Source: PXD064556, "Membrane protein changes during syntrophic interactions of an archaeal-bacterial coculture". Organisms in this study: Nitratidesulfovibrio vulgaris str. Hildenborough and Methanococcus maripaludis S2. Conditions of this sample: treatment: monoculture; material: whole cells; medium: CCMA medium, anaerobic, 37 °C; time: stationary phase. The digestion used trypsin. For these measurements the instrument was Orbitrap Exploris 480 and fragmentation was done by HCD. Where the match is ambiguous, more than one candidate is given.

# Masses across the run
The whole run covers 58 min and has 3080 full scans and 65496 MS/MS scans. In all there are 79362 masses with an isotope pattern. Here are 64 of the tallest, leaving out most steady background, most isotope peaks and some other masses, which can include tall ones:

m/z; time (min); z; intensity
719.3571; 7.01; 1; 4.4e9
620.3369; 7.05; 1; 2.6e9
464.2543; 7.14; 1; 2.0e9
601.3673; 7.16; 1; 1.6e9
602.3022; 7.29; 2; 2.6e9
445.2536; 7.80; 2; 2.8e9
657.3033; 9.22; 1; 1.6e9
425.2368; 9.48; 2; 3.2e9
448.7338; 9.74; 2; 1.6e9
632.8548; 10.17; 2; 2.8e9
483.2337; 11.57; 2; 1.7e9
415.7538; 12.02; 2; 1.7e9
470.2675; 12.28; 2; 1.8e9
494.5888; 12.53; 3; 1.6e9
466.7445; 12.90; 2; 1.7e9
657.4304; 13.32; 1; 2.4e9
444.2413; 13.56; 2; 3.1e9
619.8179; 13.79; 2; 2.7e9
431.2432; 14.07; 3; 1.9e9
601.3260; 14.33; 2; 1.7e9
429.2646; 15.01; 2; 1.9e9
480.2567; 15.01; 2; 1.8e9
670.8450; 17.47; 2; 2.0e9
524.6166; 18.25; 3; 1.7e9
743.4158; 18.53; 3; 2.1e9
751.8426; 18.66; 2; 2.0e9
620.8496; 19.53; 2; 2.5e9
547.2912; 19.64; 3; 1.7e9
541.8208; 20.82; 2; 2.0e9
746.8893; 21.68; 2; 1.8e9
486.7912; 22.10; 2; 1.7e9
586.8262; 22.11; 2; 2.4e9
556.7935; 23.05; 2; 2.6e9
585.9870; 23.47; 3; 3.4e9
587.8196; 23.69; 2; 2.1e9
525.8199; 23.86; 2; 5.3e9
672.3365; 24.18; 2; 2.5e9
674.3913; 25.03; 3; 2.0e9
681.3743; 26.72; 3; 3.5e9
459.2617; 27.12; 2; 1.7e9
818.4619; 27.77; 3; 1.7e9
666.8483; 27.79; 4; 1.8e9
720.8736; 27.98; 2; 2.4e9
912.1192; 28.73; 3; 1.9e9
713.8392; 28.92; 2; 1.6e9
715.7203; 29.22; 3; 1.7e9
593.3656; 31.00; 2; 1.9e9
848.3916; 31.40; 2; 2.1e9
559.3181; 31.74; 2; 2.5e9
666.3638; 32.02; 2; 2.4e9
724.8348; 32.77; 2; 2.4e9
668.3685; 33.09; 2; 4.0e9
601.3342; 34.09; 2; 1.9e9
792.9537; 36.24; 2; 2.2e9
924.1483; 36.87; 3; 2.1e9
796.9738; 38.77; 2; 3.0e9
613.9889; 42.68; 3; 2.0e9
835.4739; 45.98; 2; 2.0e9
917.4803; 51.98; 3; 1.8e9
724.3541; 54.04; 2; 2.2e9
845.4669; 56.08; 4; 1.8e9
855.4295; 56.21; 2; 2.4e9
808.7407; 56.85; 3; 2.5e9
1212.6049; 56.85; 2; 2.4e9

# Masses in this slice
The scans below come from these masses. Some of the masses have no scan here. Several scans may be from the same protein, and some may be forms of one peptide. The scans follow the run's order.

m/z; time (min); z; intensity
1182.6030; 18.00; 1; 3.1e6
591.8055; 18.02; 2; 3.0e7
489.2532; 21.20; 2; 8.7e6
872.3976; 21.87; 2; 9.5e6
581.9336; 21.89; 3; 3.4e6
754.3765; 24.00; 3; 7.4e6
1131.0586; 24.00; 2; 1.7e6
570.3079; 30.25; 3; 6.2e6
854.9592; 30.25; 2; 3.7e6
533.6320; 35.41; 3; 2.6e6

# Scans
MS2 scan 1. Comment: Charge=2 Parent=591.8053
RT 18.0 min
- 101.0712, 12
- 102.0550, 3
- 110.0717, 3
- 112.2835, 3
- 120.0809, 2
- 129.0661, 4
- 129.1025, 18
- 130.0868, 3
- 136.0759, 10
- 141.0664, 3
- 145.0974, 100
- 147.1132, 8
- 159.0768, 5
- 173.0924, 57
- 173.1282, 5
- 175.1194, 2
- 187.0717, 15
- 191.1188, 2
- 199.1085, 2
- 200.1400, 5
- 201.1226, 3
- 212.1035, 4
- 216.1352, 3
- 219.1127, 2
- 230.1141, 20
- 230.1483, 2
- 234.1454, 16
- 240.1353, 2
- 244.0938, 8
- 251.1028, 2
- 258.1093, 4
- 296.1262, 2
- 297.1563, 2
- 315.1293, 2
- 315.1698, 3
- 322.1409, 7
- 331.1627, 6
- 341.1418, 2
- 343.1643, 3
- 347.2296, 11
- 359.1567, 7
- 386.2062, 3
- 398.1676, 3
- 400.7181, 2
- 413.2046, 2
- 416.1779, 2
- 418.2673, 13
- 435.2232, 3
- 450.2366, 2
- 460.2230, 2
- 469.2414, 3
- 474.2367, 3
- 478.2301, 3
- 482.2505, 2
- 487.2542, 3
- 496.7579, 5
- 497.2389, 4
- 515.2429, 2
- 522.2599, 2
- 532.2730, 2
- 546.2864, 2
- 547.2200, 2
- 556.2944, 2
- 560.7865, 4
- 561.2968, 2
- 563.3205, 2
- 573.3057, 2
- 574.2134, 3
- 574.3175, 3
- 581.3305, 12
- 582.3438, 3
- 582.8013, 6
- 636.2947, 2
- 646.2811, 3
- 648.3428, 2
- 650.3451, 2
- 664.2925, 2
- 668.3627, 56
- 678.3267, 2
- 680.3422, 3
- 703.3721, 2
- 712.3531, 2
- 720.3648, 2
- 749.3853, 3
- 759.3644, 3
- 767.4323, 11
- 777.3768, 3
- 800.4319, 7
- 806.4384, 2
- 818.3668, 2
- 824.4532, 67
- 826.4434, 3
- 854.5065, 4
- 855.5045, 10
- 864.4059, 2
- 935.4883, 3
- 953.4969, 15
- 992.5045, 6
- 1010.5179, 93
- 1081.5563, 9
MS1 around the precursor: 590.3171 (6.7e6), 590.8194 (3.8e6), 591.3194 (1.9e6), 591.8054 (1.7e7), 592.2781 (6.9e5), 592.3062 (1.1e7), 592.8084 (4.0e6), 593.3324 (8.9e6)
Rank 1: TAGEGVSYALSK 0.99
From: Conserved hypothetical archaeal protein (MMP0267, Q6M0K3)
Ions assigned:
* 101.0712 = internal AG-CO
* 102.0550 = imm E
* 129.0661 = internal AG
* 129.1025 = y1-H2O
* 130.0868 = y1-NH3
* 136.0759 = imm Y
* 145.0974 = a2
* 147.1132 = y1
* 159.0768 = internal GE-CO
* 173.0924 = b2
* 173.1282 = internal LS-CO
* 187.0717 = internal GE
* 201.1226 = internal LS
* 212.1035 = b3-H2O
* 216.1352 = y2-H2O
* 230.1141 = b3
* 234.1454 = y2
* 244.0938 = internal GEG
* 251.1028 = internal SY
* 258.1093 = internal AGE
* 315.1293 = internal AGEG
* 322.1409 = internal SYA
* 331.1627 = a4
* 343.1643 = internal GEGV
* 347.2296 = y3
* 359.1567 = b4
* 398.1676 = b5-H2O
* 416.1779 = b5
* 418.2673 = y4
* 435.2232 = internal SYAL
* 487.2542 = a6
* 496.7579 = y10-H2O++
* 497.2389 = b6-H2O
* 515.2429 = b6
* 532.2730 = y11-H2O++
* 563.3205 = y5-H2O
* 581.3305 = y5
* 582.8013 = parent-H2O++
* 668.3627 = y6
* 767.4323 = y7
* 806.4384 = y8-H2O
* 818.3668 = b9-H2O
* 824.4532 = y8
* 935.4883 = y9-H2O
* 953.4969 = y9
* 992.5045 = y10-H2O
* 1010.5179 = y10
* 1081.5563 = y11

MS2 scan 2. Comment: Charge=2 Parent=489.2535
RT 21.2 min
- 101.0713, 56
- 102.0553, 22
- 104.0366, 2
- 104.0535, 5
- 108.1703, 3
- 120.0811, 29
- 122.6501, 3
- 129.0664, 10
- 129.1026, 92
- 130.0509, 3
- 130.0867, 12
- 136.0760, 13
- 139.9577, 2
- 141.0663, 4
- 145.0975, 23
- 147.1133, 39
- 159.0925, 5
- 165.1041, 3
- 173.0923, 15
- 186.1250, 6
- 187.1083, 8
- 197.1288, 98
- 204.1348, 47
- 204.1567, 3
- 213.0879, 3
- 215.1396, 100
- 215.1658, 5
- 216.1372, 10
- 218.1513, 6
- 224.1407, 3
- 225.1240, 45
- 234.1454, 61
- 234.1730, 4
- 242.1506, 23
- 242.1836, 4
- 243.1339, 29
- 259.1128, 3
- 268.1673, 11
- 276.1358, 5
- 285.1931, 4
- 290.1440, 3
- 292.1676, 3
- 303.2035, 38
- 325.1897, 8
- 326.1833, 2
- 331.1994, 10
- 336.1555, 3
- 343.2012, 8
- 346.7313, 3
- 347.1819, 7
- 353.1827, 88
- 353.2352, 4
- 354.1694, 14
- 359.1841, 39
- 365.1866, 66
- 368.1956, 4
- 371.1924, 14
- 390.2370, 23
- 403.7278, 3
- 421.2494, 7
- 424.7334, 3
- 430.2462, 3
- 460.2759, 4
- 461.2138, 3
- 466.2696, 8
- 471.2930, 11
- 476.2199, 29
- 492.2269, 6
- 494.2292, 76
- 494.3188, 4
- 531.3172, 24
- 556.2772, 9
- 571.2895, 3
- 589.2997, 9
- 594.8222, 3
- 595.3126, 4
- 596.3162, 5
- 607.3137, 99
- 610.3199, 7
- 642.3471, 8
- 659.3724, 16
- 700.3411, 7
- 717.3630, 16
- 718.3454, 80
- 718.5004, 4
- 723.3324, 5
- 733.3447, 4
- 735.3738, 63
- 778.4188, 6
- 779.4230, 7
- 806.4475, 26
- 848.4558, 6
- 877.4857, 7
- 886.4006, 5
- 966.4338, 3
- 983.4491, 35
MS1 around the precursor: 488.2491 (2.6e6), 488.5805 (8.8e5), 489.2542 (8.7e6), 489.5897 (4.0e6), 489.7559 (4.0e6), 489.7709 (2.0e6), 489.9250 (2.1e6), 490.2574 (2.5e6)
Rank 1: ELQLEMSK 0.50; else EIQLEMSK 0.50
From: Conserved hypothetical archaeal protein (MMP0267, Q6M0K3)
Ions assigned under the best match:
* 101.0713 = imm Q
* 102.0553 = a1
* 104.0535 = imm M
* 129.1026 = y1-H2O
* 130.0867 = y1-NH3
* 147.1133 = y1
* 215.1396 = a2
* 216.1372 = y2-H2O
* 225.1240 = b2-H2O
* 234.1454 = y2
* 242.1506 = internal LQ
* 243.1339 = b2
* 343.2012 = a3
* 353.1827 = b3-H2O
* 354.1694 = b3-NH3
* 359.1841 = y6-H2O++
* 365.1866 = y3
* 371.1924 = b3
* 424.7334 = y7++
* 466.2696 = b4-H2O
* 476.2199 = y4-H2O
* 494.2292 = y4
* 589.2997 = y5-H2O
* 595.3126 = b5-H2O
* 607.3137 = y5
* 717.3630 = y6-H2O
* 718.3454 = y6-NH3
* 735.3738 = y6
* 848.4558 = y7
Probably co-isolated: TAFQALEAK, charge 2, m/z 489.77; its peaks: b2 173.0923, y2 218.1513, y4 460.2759, y5 531.3172, y6 659.3724, y7 806.4475, y8 877.4857

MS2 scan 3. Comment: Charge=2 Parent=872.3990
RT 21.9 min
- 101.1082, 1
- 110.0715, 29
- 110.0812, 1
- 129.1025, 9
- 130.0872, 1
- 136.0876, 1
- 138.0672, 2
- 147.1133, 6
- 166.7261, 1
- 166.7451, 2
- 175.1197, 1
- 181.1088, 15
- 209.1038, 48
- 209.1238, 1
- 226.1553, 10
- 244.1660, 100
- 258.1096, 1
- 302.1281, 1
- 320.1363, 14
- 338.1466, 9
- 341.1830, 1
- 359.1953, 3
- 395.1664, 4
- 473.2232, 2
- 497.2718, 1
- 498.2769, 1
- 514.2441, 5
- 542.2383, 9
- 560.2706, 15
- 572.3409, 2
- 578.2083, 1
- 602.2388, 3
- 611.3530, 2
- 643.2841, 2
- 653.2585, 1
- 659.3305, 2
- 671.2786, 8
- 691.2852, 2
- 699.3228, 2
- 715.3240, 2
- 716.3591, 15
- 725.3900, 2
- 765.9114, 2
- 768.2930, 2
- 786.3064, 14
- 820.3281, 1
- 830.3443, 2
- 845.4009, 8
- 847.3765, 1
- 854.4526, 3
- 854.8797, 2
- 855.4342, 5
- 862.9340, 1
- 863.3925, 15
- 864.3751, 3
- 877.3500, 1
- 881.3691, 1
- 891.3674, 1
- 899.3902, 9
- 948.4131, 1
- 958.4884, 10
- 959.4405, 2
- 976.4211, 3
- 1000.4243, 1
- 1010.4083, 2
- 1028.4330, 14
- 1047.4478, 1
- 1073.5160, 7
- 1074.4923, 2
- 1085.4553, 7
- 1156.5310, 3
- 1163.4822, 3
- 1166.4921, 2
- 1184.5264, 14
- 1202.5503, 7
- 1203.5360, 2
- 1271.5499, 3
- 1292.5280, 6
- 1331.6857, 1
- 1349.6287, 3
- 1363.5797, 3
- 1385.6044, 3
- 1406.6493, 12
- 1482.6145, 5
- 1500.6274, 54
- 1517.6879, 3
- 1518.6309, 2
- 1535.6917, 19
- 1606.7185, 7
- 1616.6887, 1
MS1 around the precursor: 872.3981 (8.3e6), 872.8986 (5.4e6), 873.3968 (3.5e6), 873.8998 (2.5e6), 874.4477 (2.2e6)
Rank 1: HAEGFEDLEGVSNDPK 0.99
From: Conserved hypothetical archaeal protein (MMP0267, Q6M0K3)
Ions assigned:
* 101.1082 = imm K
* 110.0715 = imm H
* 129.1025 = y1-H2O
* 130.0872 = y1-NH3
* 147.1133 = y1
* 181.1088 = a2
* 209.1038 = b2
* 226.1553 = y2-H2O
* 244.1660 = y2
* 258.1096 = internal AEG
* 320.1363 = b3-H2O
* 338.1466 = b3
* 341.1830 = y3-H2O
* 359.1953 = y3
* 395.1664 = b4
* 514.2441 = a5
* 542.2383 = b5
* 560.2706 = y5
* 643.2841 = a6
* 659.3305 = y6
* 671.2786 = b6
* 716.3591 = y7
* 768.2930 = b7-H2O
* 786.3064 = b7
* 845.4009 = y8
* 863.3925 = parent-H2O++
* 899.3902 = b8
* 958.4884 = y9
* 1028.4330 = b9
* 1073.5160 = y10
* 1085.4553 = b10
* 1156.5310 = a11
* 1184.5264 = b11
* 1202.5503 = y11
* 1271.5499 = b12
* 1349.6287 = y12
* 1385.6044 = b13
* 1406.6493 = y13
* 1482.6145 = b14-H2O
* 1500.6274 = b14
* 1517.6879 = y14-H2O
* 1535.6917 = y14
* 1606.7185 = y15

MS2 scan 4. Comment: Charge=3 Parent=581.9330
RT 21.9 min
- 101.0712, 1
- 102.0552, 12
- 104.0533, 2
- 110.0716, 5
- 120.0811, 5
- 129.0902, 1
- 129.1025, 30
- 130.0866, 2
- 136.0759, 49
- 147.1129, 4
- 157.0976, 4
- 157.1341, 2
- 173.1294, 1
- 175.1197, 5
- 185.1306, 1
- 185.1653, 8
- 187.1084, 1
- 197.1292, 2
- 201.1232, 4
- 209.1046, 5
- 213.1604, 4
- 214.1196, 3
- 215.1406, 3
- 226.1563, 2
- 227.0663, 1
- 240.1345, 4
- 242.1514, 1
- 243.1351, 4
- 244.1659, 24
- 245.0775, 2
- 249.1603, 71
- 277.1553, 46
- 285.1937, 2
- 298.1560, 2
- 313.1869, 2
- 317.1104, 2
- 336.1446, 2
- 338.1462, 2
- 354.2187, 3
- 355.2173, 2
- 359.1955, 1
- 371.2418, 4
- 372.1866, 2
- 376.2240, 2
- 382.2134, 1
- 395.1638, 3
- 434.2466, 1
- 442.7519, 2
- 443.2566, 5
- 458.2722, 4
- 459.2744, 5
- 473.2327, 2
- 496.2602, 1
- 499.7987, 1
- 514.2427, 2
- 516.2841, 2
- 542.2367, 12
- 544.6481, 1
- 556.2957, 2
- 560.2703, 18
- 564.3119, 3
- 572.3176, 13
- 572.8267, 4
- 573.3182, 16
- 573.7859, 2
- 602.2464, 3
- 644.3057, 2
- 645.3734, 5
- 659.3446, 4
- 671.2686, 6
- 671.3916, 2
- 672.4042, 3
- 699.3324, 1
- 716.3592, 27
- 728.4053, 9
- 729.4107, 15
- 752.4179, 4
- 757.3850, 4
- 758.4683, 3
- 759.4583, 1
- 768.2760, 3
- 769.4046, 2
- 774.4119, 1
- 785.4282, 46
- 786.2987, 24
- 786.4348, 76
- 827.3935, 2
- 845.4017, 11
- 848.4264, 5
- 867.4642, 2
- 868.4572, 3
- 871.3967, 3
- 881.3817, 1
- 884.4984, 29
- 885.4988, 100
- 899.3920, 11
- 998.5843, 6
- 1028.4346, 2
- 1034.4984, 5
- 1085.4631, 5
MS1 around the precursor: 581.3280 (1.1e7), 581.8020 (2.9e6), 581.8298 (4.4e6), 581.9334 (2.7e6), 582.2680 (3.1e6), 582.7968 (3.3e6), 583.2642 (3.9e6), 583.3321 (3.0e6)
The same neutral mass as scan 3, at another charge and at about the same time. The peaks in common include scan 3's b10, y1, y2, y3, y5, y6, y7 and y8.
Rank 1: HAEGFEDLEGVSNDPK 0.99
From: Conserved hypothetical archaeal protein (MMP0267, Q6M0K3)
Ions assigned:
* 102.0552 = imm E
* 110.0716 = imm H
* 120.0811 = imm F
* 129.1025 = y1-H2O
* 130.0866 = y1-NH3
* 147.1129 = y1
* 209.1046 = b2
* 226.1563 = y2-H2O
* 244.1659 = y2
* 317.1104 = internal SND
* 336.1446 = b6++
* 338.1462 = b3
* 359.1955 = y3
* 395.1638 = b4
* 473.2327 = y4
* 514.2427 = a5
* 542.2367 = b5
* 560.2703 = y5
* 659.3446 = y6
* 671.2686 = b6
* 699.3324 = y7-NH3
* 716.3592 = y7
* 786.2987 = b7
* 827.3935 = y8-H2O
* 845.4017 = y8
* 871.3967 = a8
* 881.3817 = b8-H2O
* 899.3920 = b8
* 1028.4346 = b9
* 1085.4631 = b10
Probably co-isolated: YLVGGVNSPVR, charge 2, m/z 580.83; its peaks: y1 175.1197, b2 277.1553, y3 371.2418, b3 376.2240, y4 458.2722, y5 572.3176, y7 728.4053, y8 785.4282, y9 884.4984

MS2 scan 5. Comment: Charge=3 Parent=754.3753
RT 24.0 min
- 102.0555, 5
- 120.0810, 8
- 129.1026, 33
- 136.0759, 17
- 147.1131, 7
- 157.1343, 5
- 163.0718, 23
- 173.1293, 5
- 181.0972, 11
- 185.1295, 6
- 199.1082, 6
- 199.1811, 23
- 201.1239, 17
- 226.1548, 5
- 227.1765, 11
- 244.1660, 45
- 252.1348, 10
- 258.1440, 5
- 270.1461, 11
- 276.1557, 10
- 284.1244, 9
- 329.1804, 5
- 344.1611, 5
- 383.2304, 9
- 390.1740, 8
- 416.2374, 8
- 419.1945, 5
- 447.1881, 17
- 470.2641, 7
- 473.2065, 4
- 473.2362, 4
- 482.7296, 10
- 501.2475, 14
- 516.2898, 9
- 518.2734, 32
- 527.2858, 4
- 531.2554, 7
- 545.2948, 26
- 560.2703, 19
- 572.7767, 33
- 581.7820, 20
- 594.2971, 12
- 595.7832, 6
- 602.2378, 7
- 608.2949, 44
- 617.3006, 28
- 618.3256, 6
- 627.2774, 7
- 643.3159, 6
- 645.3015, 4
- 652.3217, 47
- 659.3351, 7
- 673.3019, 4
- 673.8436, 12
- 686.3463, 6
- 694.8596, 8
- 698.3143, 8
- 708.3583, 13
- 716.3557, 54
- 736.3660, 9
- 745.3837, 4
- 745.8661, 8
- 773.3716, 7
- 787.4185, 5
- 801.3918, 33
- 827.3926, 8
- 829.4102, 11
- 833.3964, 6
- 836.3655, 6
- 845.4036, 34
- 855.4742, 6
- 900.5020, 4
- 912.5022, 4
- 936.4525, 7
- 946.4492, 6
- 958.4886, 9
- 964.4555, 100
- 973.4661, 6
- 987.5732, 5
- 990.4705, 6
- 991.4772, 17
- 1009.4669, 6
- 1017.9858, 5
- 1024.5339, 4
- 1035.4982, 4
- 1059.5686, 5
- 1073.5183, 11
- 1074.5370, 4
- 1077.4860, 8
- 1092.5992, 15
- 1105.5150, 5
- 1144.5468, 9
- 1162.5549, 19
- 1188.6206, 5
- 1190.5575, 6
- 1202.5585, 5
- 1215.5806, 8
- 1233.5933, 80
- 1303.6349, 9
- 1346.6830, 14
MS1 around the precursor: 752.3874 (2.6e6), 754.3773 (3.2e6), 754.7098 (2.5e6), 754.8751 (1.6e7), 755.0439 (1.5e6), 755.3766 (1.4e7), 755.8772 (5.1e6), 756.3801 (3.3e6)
Relative to scan 3, the neutral mass is about 517.32 Da heavier. The peaks in common include scan 3's y2, y5, y6, y7, y8, y9, y10 and y11. Shifted by that mass: that scan's b3 to 855.4742 (b7 here), b4 to 912.5022 (b8 here), b5 to 1059.5686 (b9 here), b6 to 1188.6206 (b10 here), b7 to 1303.6349 (b11 here).
Rank 1: LLYKHAEGFEDLEGVSNDPK 0.99
From: Conserved hypothetical archaeal protein (MMP0267, Q6M0K3)
Ions assigned:
* 102.0555 = imm E
* 120.0810 = imm F
* 129.1026 = y1-H2O
* 136.0759 = imm Y
* 147.1131 = y1
* 199.1811 = a2
* 226.1548 = y2-H2O
* 227.1765 = b2
* 244.1660 = y2
* 473.2362 = y4
* 560.2703 = y5
* 643.3159 = b11-H2O++
* 652.3217 = b11++
* 659.3351 = y6
* 716.3557 = y7
* 827.3926 = y8-H2O
* 845.4036 = y8
* 855.4742 = b7
* 912.5022 = b8
* 936.4525 = y17++
* 958.4886 = y9
* 1009.4669 = b18++
* 1017.9858 = y18++
* 1059.5686 = b9
* 1073.5183 = y10
* 1074.5370 = y19++
* 1188.6206 = b10
* 1202.5585 = y11
* 1303.6349 = b11

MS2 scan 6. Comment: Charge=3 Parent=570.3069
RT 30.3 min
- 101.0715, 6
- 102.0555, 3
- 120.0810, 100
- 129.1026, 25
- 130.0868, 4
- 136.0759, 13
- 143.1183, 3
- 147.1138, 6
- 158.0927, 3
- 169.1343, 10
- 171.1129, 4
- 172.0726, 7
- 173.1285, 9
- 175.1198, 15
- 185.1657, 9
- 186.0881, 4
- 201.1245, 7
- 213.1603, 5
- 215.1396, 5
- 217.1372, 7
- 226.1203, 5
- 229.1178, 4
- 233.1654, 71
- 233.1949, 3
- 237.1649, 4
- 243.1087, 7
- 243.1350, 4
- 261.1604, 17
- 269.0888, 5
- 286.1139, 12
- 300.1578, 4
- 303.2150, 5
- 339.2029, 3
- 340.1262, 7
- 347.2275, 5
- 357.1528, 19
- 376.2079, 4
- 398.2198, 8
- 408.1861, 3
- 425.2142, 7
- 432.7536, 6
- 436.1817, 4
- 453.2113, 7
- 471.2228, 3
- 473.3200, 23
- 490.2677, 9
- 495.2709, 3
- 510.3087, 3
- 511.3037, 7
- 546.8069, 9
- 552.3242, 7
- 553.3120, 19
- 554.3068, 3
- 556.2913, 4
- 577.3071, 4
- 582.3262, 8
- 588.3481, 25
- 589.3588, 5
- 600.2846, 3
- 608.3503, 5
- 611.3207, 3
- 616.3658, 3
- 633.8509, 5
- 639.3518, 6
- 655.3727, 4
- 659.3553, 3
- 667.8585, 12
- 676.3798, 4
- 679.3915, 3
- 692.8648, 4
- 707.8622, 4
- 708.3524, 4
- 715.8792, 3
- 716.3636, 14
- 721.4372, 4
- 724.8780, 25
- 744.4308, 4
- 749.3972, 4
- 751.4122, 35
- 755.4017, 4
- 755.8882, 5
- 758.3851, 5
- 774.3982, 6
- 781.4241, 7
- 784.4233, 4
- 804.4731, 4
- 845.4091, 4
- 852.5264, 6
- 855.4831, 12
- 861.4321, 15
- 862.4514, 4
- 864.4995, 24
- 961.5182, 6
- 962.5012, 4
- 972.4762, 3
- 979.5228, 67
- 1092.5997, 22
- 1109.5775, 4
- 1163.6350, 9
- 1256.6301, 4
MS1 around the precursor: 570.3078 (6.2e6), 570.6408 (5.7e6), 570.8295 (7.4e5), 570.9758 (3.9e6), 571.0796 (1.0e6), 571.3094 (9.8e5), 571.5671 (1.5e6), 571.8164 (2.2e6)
Rank 1: FLNGNAIDLYDGIKR 0.99
From: Conserved hypothetical archaeal protein (MMP0267, Q6M0K3)
Ions assigned:
* 120.0810 = imm F
* 136.0759 = imm Y
* 143.1183 = internal GI-CO
* 158.0927 = y1-NH3
* 171.1129 = internal GI
* 172.0726 = internal NG
* 175.1198 = y1
* 186.0881 = internal NA
* 201.1245 = internal ID-CO
* 229.1178 = internal ID
* 233.1654 = a2
* 237.1649 = y4++
* 243.1087 = internal GNA
* 261.1604 = b2
* 286.1139 = internal NGN
* 300.1578 = internal AID
* 303.2150 = y2
* 357.1528 = internal NGNA
* 376.2079 = y6++
* 432.7536 = y7++
* 473.3200 = y4
* 490.2677 = y8++
* 546.8069 = y9++
* 582.3262 = y10++
* 588.3481 = y5
* 600.2846 = b6-NH3
* 639.3518 = y11++
* 659.3553 = y12-NH3++
* 667.8585 = y12++
* 715.8792 = y13-H2O++
* 716.3636 = y13-NH3++
* 724.8780 = y13++
* 751.4122 = y6
* 781.4241 = y14++
* 845.4091 = b8
* 864.4995 = y7
* 961.5182 = y8-H2O
* 962.5012 = y8-NH3
* 979.5228 = y8
* 1092.5997 = y9
* 1163.6350 = y10

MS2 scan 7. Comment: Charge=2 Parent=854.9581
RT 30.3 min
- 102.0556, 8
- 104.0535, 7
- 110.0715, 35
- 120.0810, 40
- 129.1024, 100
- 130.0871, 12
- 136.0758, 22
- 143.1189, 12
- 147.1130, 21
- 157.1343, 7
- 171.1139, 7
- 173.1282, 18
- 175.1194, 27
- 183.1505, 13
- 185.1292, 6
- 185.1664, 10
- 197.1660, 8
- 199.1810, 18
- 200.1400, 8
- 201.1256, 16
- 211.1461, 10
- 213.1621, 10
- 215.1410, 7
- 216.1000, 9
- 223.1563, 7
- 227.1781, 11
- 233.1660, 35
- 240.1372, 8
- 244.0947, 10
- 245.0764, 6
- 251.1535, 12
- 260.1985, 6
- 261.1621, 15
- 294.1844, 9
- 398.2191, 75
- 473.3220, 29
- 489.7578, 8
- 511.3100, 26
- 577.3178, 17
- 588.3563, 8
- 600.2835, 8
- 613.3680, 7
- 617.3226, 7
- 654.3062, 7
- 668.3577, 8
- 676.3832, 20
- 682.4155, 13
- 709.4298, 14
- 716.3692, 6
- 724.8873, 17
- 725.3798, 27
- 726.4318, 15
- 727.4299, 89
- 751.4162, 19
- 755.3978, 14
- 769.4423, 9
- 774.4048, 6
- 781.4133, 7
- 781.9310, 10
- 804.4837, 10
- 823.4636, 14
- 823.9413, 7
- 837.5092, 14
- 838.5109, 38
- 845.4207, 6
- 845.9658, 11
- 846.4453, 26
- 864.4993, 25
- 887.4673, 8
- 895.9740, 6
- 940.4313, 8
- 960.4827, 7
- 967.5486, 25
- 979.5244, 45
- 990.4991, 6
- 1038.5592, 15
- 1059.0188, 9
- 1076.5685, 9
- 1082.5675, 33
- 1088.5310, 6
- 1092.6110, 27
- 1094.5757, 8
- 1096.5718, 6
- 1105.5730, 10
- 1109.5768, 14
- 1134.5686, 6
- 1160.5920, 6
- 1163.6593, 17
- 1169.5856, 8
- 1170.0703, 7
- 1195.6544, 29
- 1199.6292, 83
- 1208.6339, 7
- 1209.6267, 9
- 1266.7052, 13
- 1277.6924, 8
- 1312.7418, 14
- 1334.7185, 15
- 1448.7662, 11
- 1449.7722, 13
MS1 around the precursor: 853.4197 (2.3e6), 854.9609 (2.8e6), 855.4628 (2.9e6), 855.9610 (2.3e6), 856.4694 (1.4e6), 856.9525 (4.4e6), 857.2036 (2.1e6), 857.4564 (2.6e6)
The same neutral mass as scan 6, at another charge and at about the same time. Shared peaks include that scan's y5, y6, y7, y8, y9, y10, y13++ and y14++.
Rank 1: FLNGNAIDLYDGIKR 0.99
From: Conserved hypothetical archaeal protein (MMP0267, Q6M0K3)
Ions assigned:
* 120.0810 = imm F
* 136.0758 = imm Y
* 175.1194 = y1
* 233.1660 = a2
* 261.1621 = b2
* 473.3220 = y4
* 588.3563 = y5
* 600.2835 = b6-NH3
* 716.3692 = y13-NH3++
* 724.8873 = y13++
* 751.4162 = y6
* 781.4133 = y14++
* 845.4207 = b8
* 845.9658 = parent-H2O++
* 846.4453 = parent-NH3++
* 864.4993 = y7
* 979.5244 = y8
* 1092.6110 = y9
* 1163.6593 = y10
* 1277.6924 = y11
* 1334.7185 = y12
* 1448.7662 = y13
* 1449.7722 = y13 iso1

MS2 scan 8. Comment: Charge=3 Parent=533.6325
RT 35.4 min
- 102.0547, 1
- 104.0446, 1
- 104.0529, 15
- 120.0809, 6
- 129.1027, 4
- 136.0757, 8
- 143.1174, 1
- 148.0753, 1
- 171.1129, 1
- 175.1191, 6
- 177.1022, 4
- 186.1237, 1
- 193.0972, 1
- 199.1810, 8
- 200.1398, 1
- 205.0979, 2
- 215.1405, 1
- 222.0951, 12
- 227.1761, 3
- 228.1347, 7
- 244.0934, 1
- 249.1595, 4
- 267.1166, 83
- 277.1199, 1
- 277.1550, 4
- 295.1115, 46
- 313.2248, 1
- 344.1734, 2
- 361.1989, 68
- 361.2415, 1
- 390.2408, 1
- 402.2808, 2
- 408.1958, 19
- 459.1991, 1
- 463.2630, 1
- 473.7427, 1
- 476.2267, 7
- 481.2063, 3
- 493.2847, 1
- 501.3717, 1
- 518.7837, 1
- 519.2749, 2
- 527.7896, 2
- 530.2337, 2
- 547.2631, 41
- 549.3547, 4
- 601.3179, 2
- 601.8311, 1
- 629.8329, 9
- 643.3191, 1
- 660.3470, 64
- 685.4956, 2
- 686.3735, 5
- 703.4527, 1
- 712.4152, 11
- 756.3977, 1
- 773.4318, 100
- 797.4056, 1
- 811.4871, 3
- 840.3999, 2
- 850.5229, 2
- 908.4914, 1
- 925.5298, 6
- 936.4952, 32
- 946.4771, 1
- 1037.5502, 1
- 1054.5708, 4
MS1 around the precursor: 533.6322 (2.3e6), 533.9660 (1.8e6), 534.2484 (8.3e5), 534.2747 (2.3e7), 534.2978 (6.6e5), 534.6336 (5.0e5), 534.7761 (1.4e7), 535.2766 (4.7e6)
Rank 1: GGLLGFENVYFVKR 0.90
From: Conserved hypothetical archaeal protein (MMP0267, Q6M0K3)
Ions assigned:
* 102.0547 = imm E
* 120.0809 = imm F
* 136.0757 = imm Y
* 175.1191 = y1
* 200.1398 = a3
* 228.1347 = b3
* 402.2808 = y3
* 463.2630 = y7++
* 518.7837 = y8-H2O++
* 519.2749 = y8-NH3++
* 527.7896 = y8++
* 549.3547 = y4
* 601.3179 = y9++
* 629.8329 = y10++
* 686.3735 = y11++
* 712.4152 = y5
* 811.4871 = y6
* 908.4914 = y7-NH3
* 925.5298 = y7
* 1037.5502 = y8-NH3
* 1054.5708 = y8

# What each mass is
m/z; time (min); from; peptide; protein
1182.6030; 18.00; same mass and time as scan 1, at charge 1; TAGEGVSYALSK; Conserved hypothetical archaeal protein (Q6M0K3)
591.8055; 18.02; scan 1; TAGEGVSYALSK; Conserved hypothetical archaeal protein (Q6M0K3)
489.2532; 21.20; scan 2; ELQLEMSK (I or L uncertain); Conserved hypothetical archaeal protein (Q6M0K3)
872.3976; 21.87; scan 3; HAEGFEDLEGVSNDPK; Conserved hypothetical archaeal protein (Q6M0K3)
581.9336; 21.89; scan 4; HAEGFEDLEGVSNDPK; Conserved hypothetical archaeal protein (Q6M0K3)
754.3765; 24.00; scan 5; LLYKHAEGFEDLEGVSNDPK; Conserved hypothetical archaeal protein (Q6M0K3)
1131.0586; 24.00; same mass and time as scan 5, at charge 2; LLYKHAEGFEDLEGVSNDPK; Conserved hypothetical archaeal protein (Q6M0K3)
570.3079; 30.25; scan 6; FLNGNAIDLYDGIKR; Conserved hypothetical archaeal protein (Q6M0K3)
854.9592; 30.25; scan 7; FLNGNAIDLYDGIKR; Conserved hypothetical archaeal protein (Q6M0K3)
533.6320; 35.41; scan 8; GGLLGFENVYFVKR; Conserved hypothetical archaeal protein (Q6M0K3)

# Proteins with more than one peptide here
- Scans 1, 2, 3, 4, 5, 6, 7 and 8: 6 peptides of Conserved hypothetical archaeal protein (MMP0267, Q6M0K3). These scans cover residues 29-36, 72-103, 188-201 and 219-233 of its 238 residues.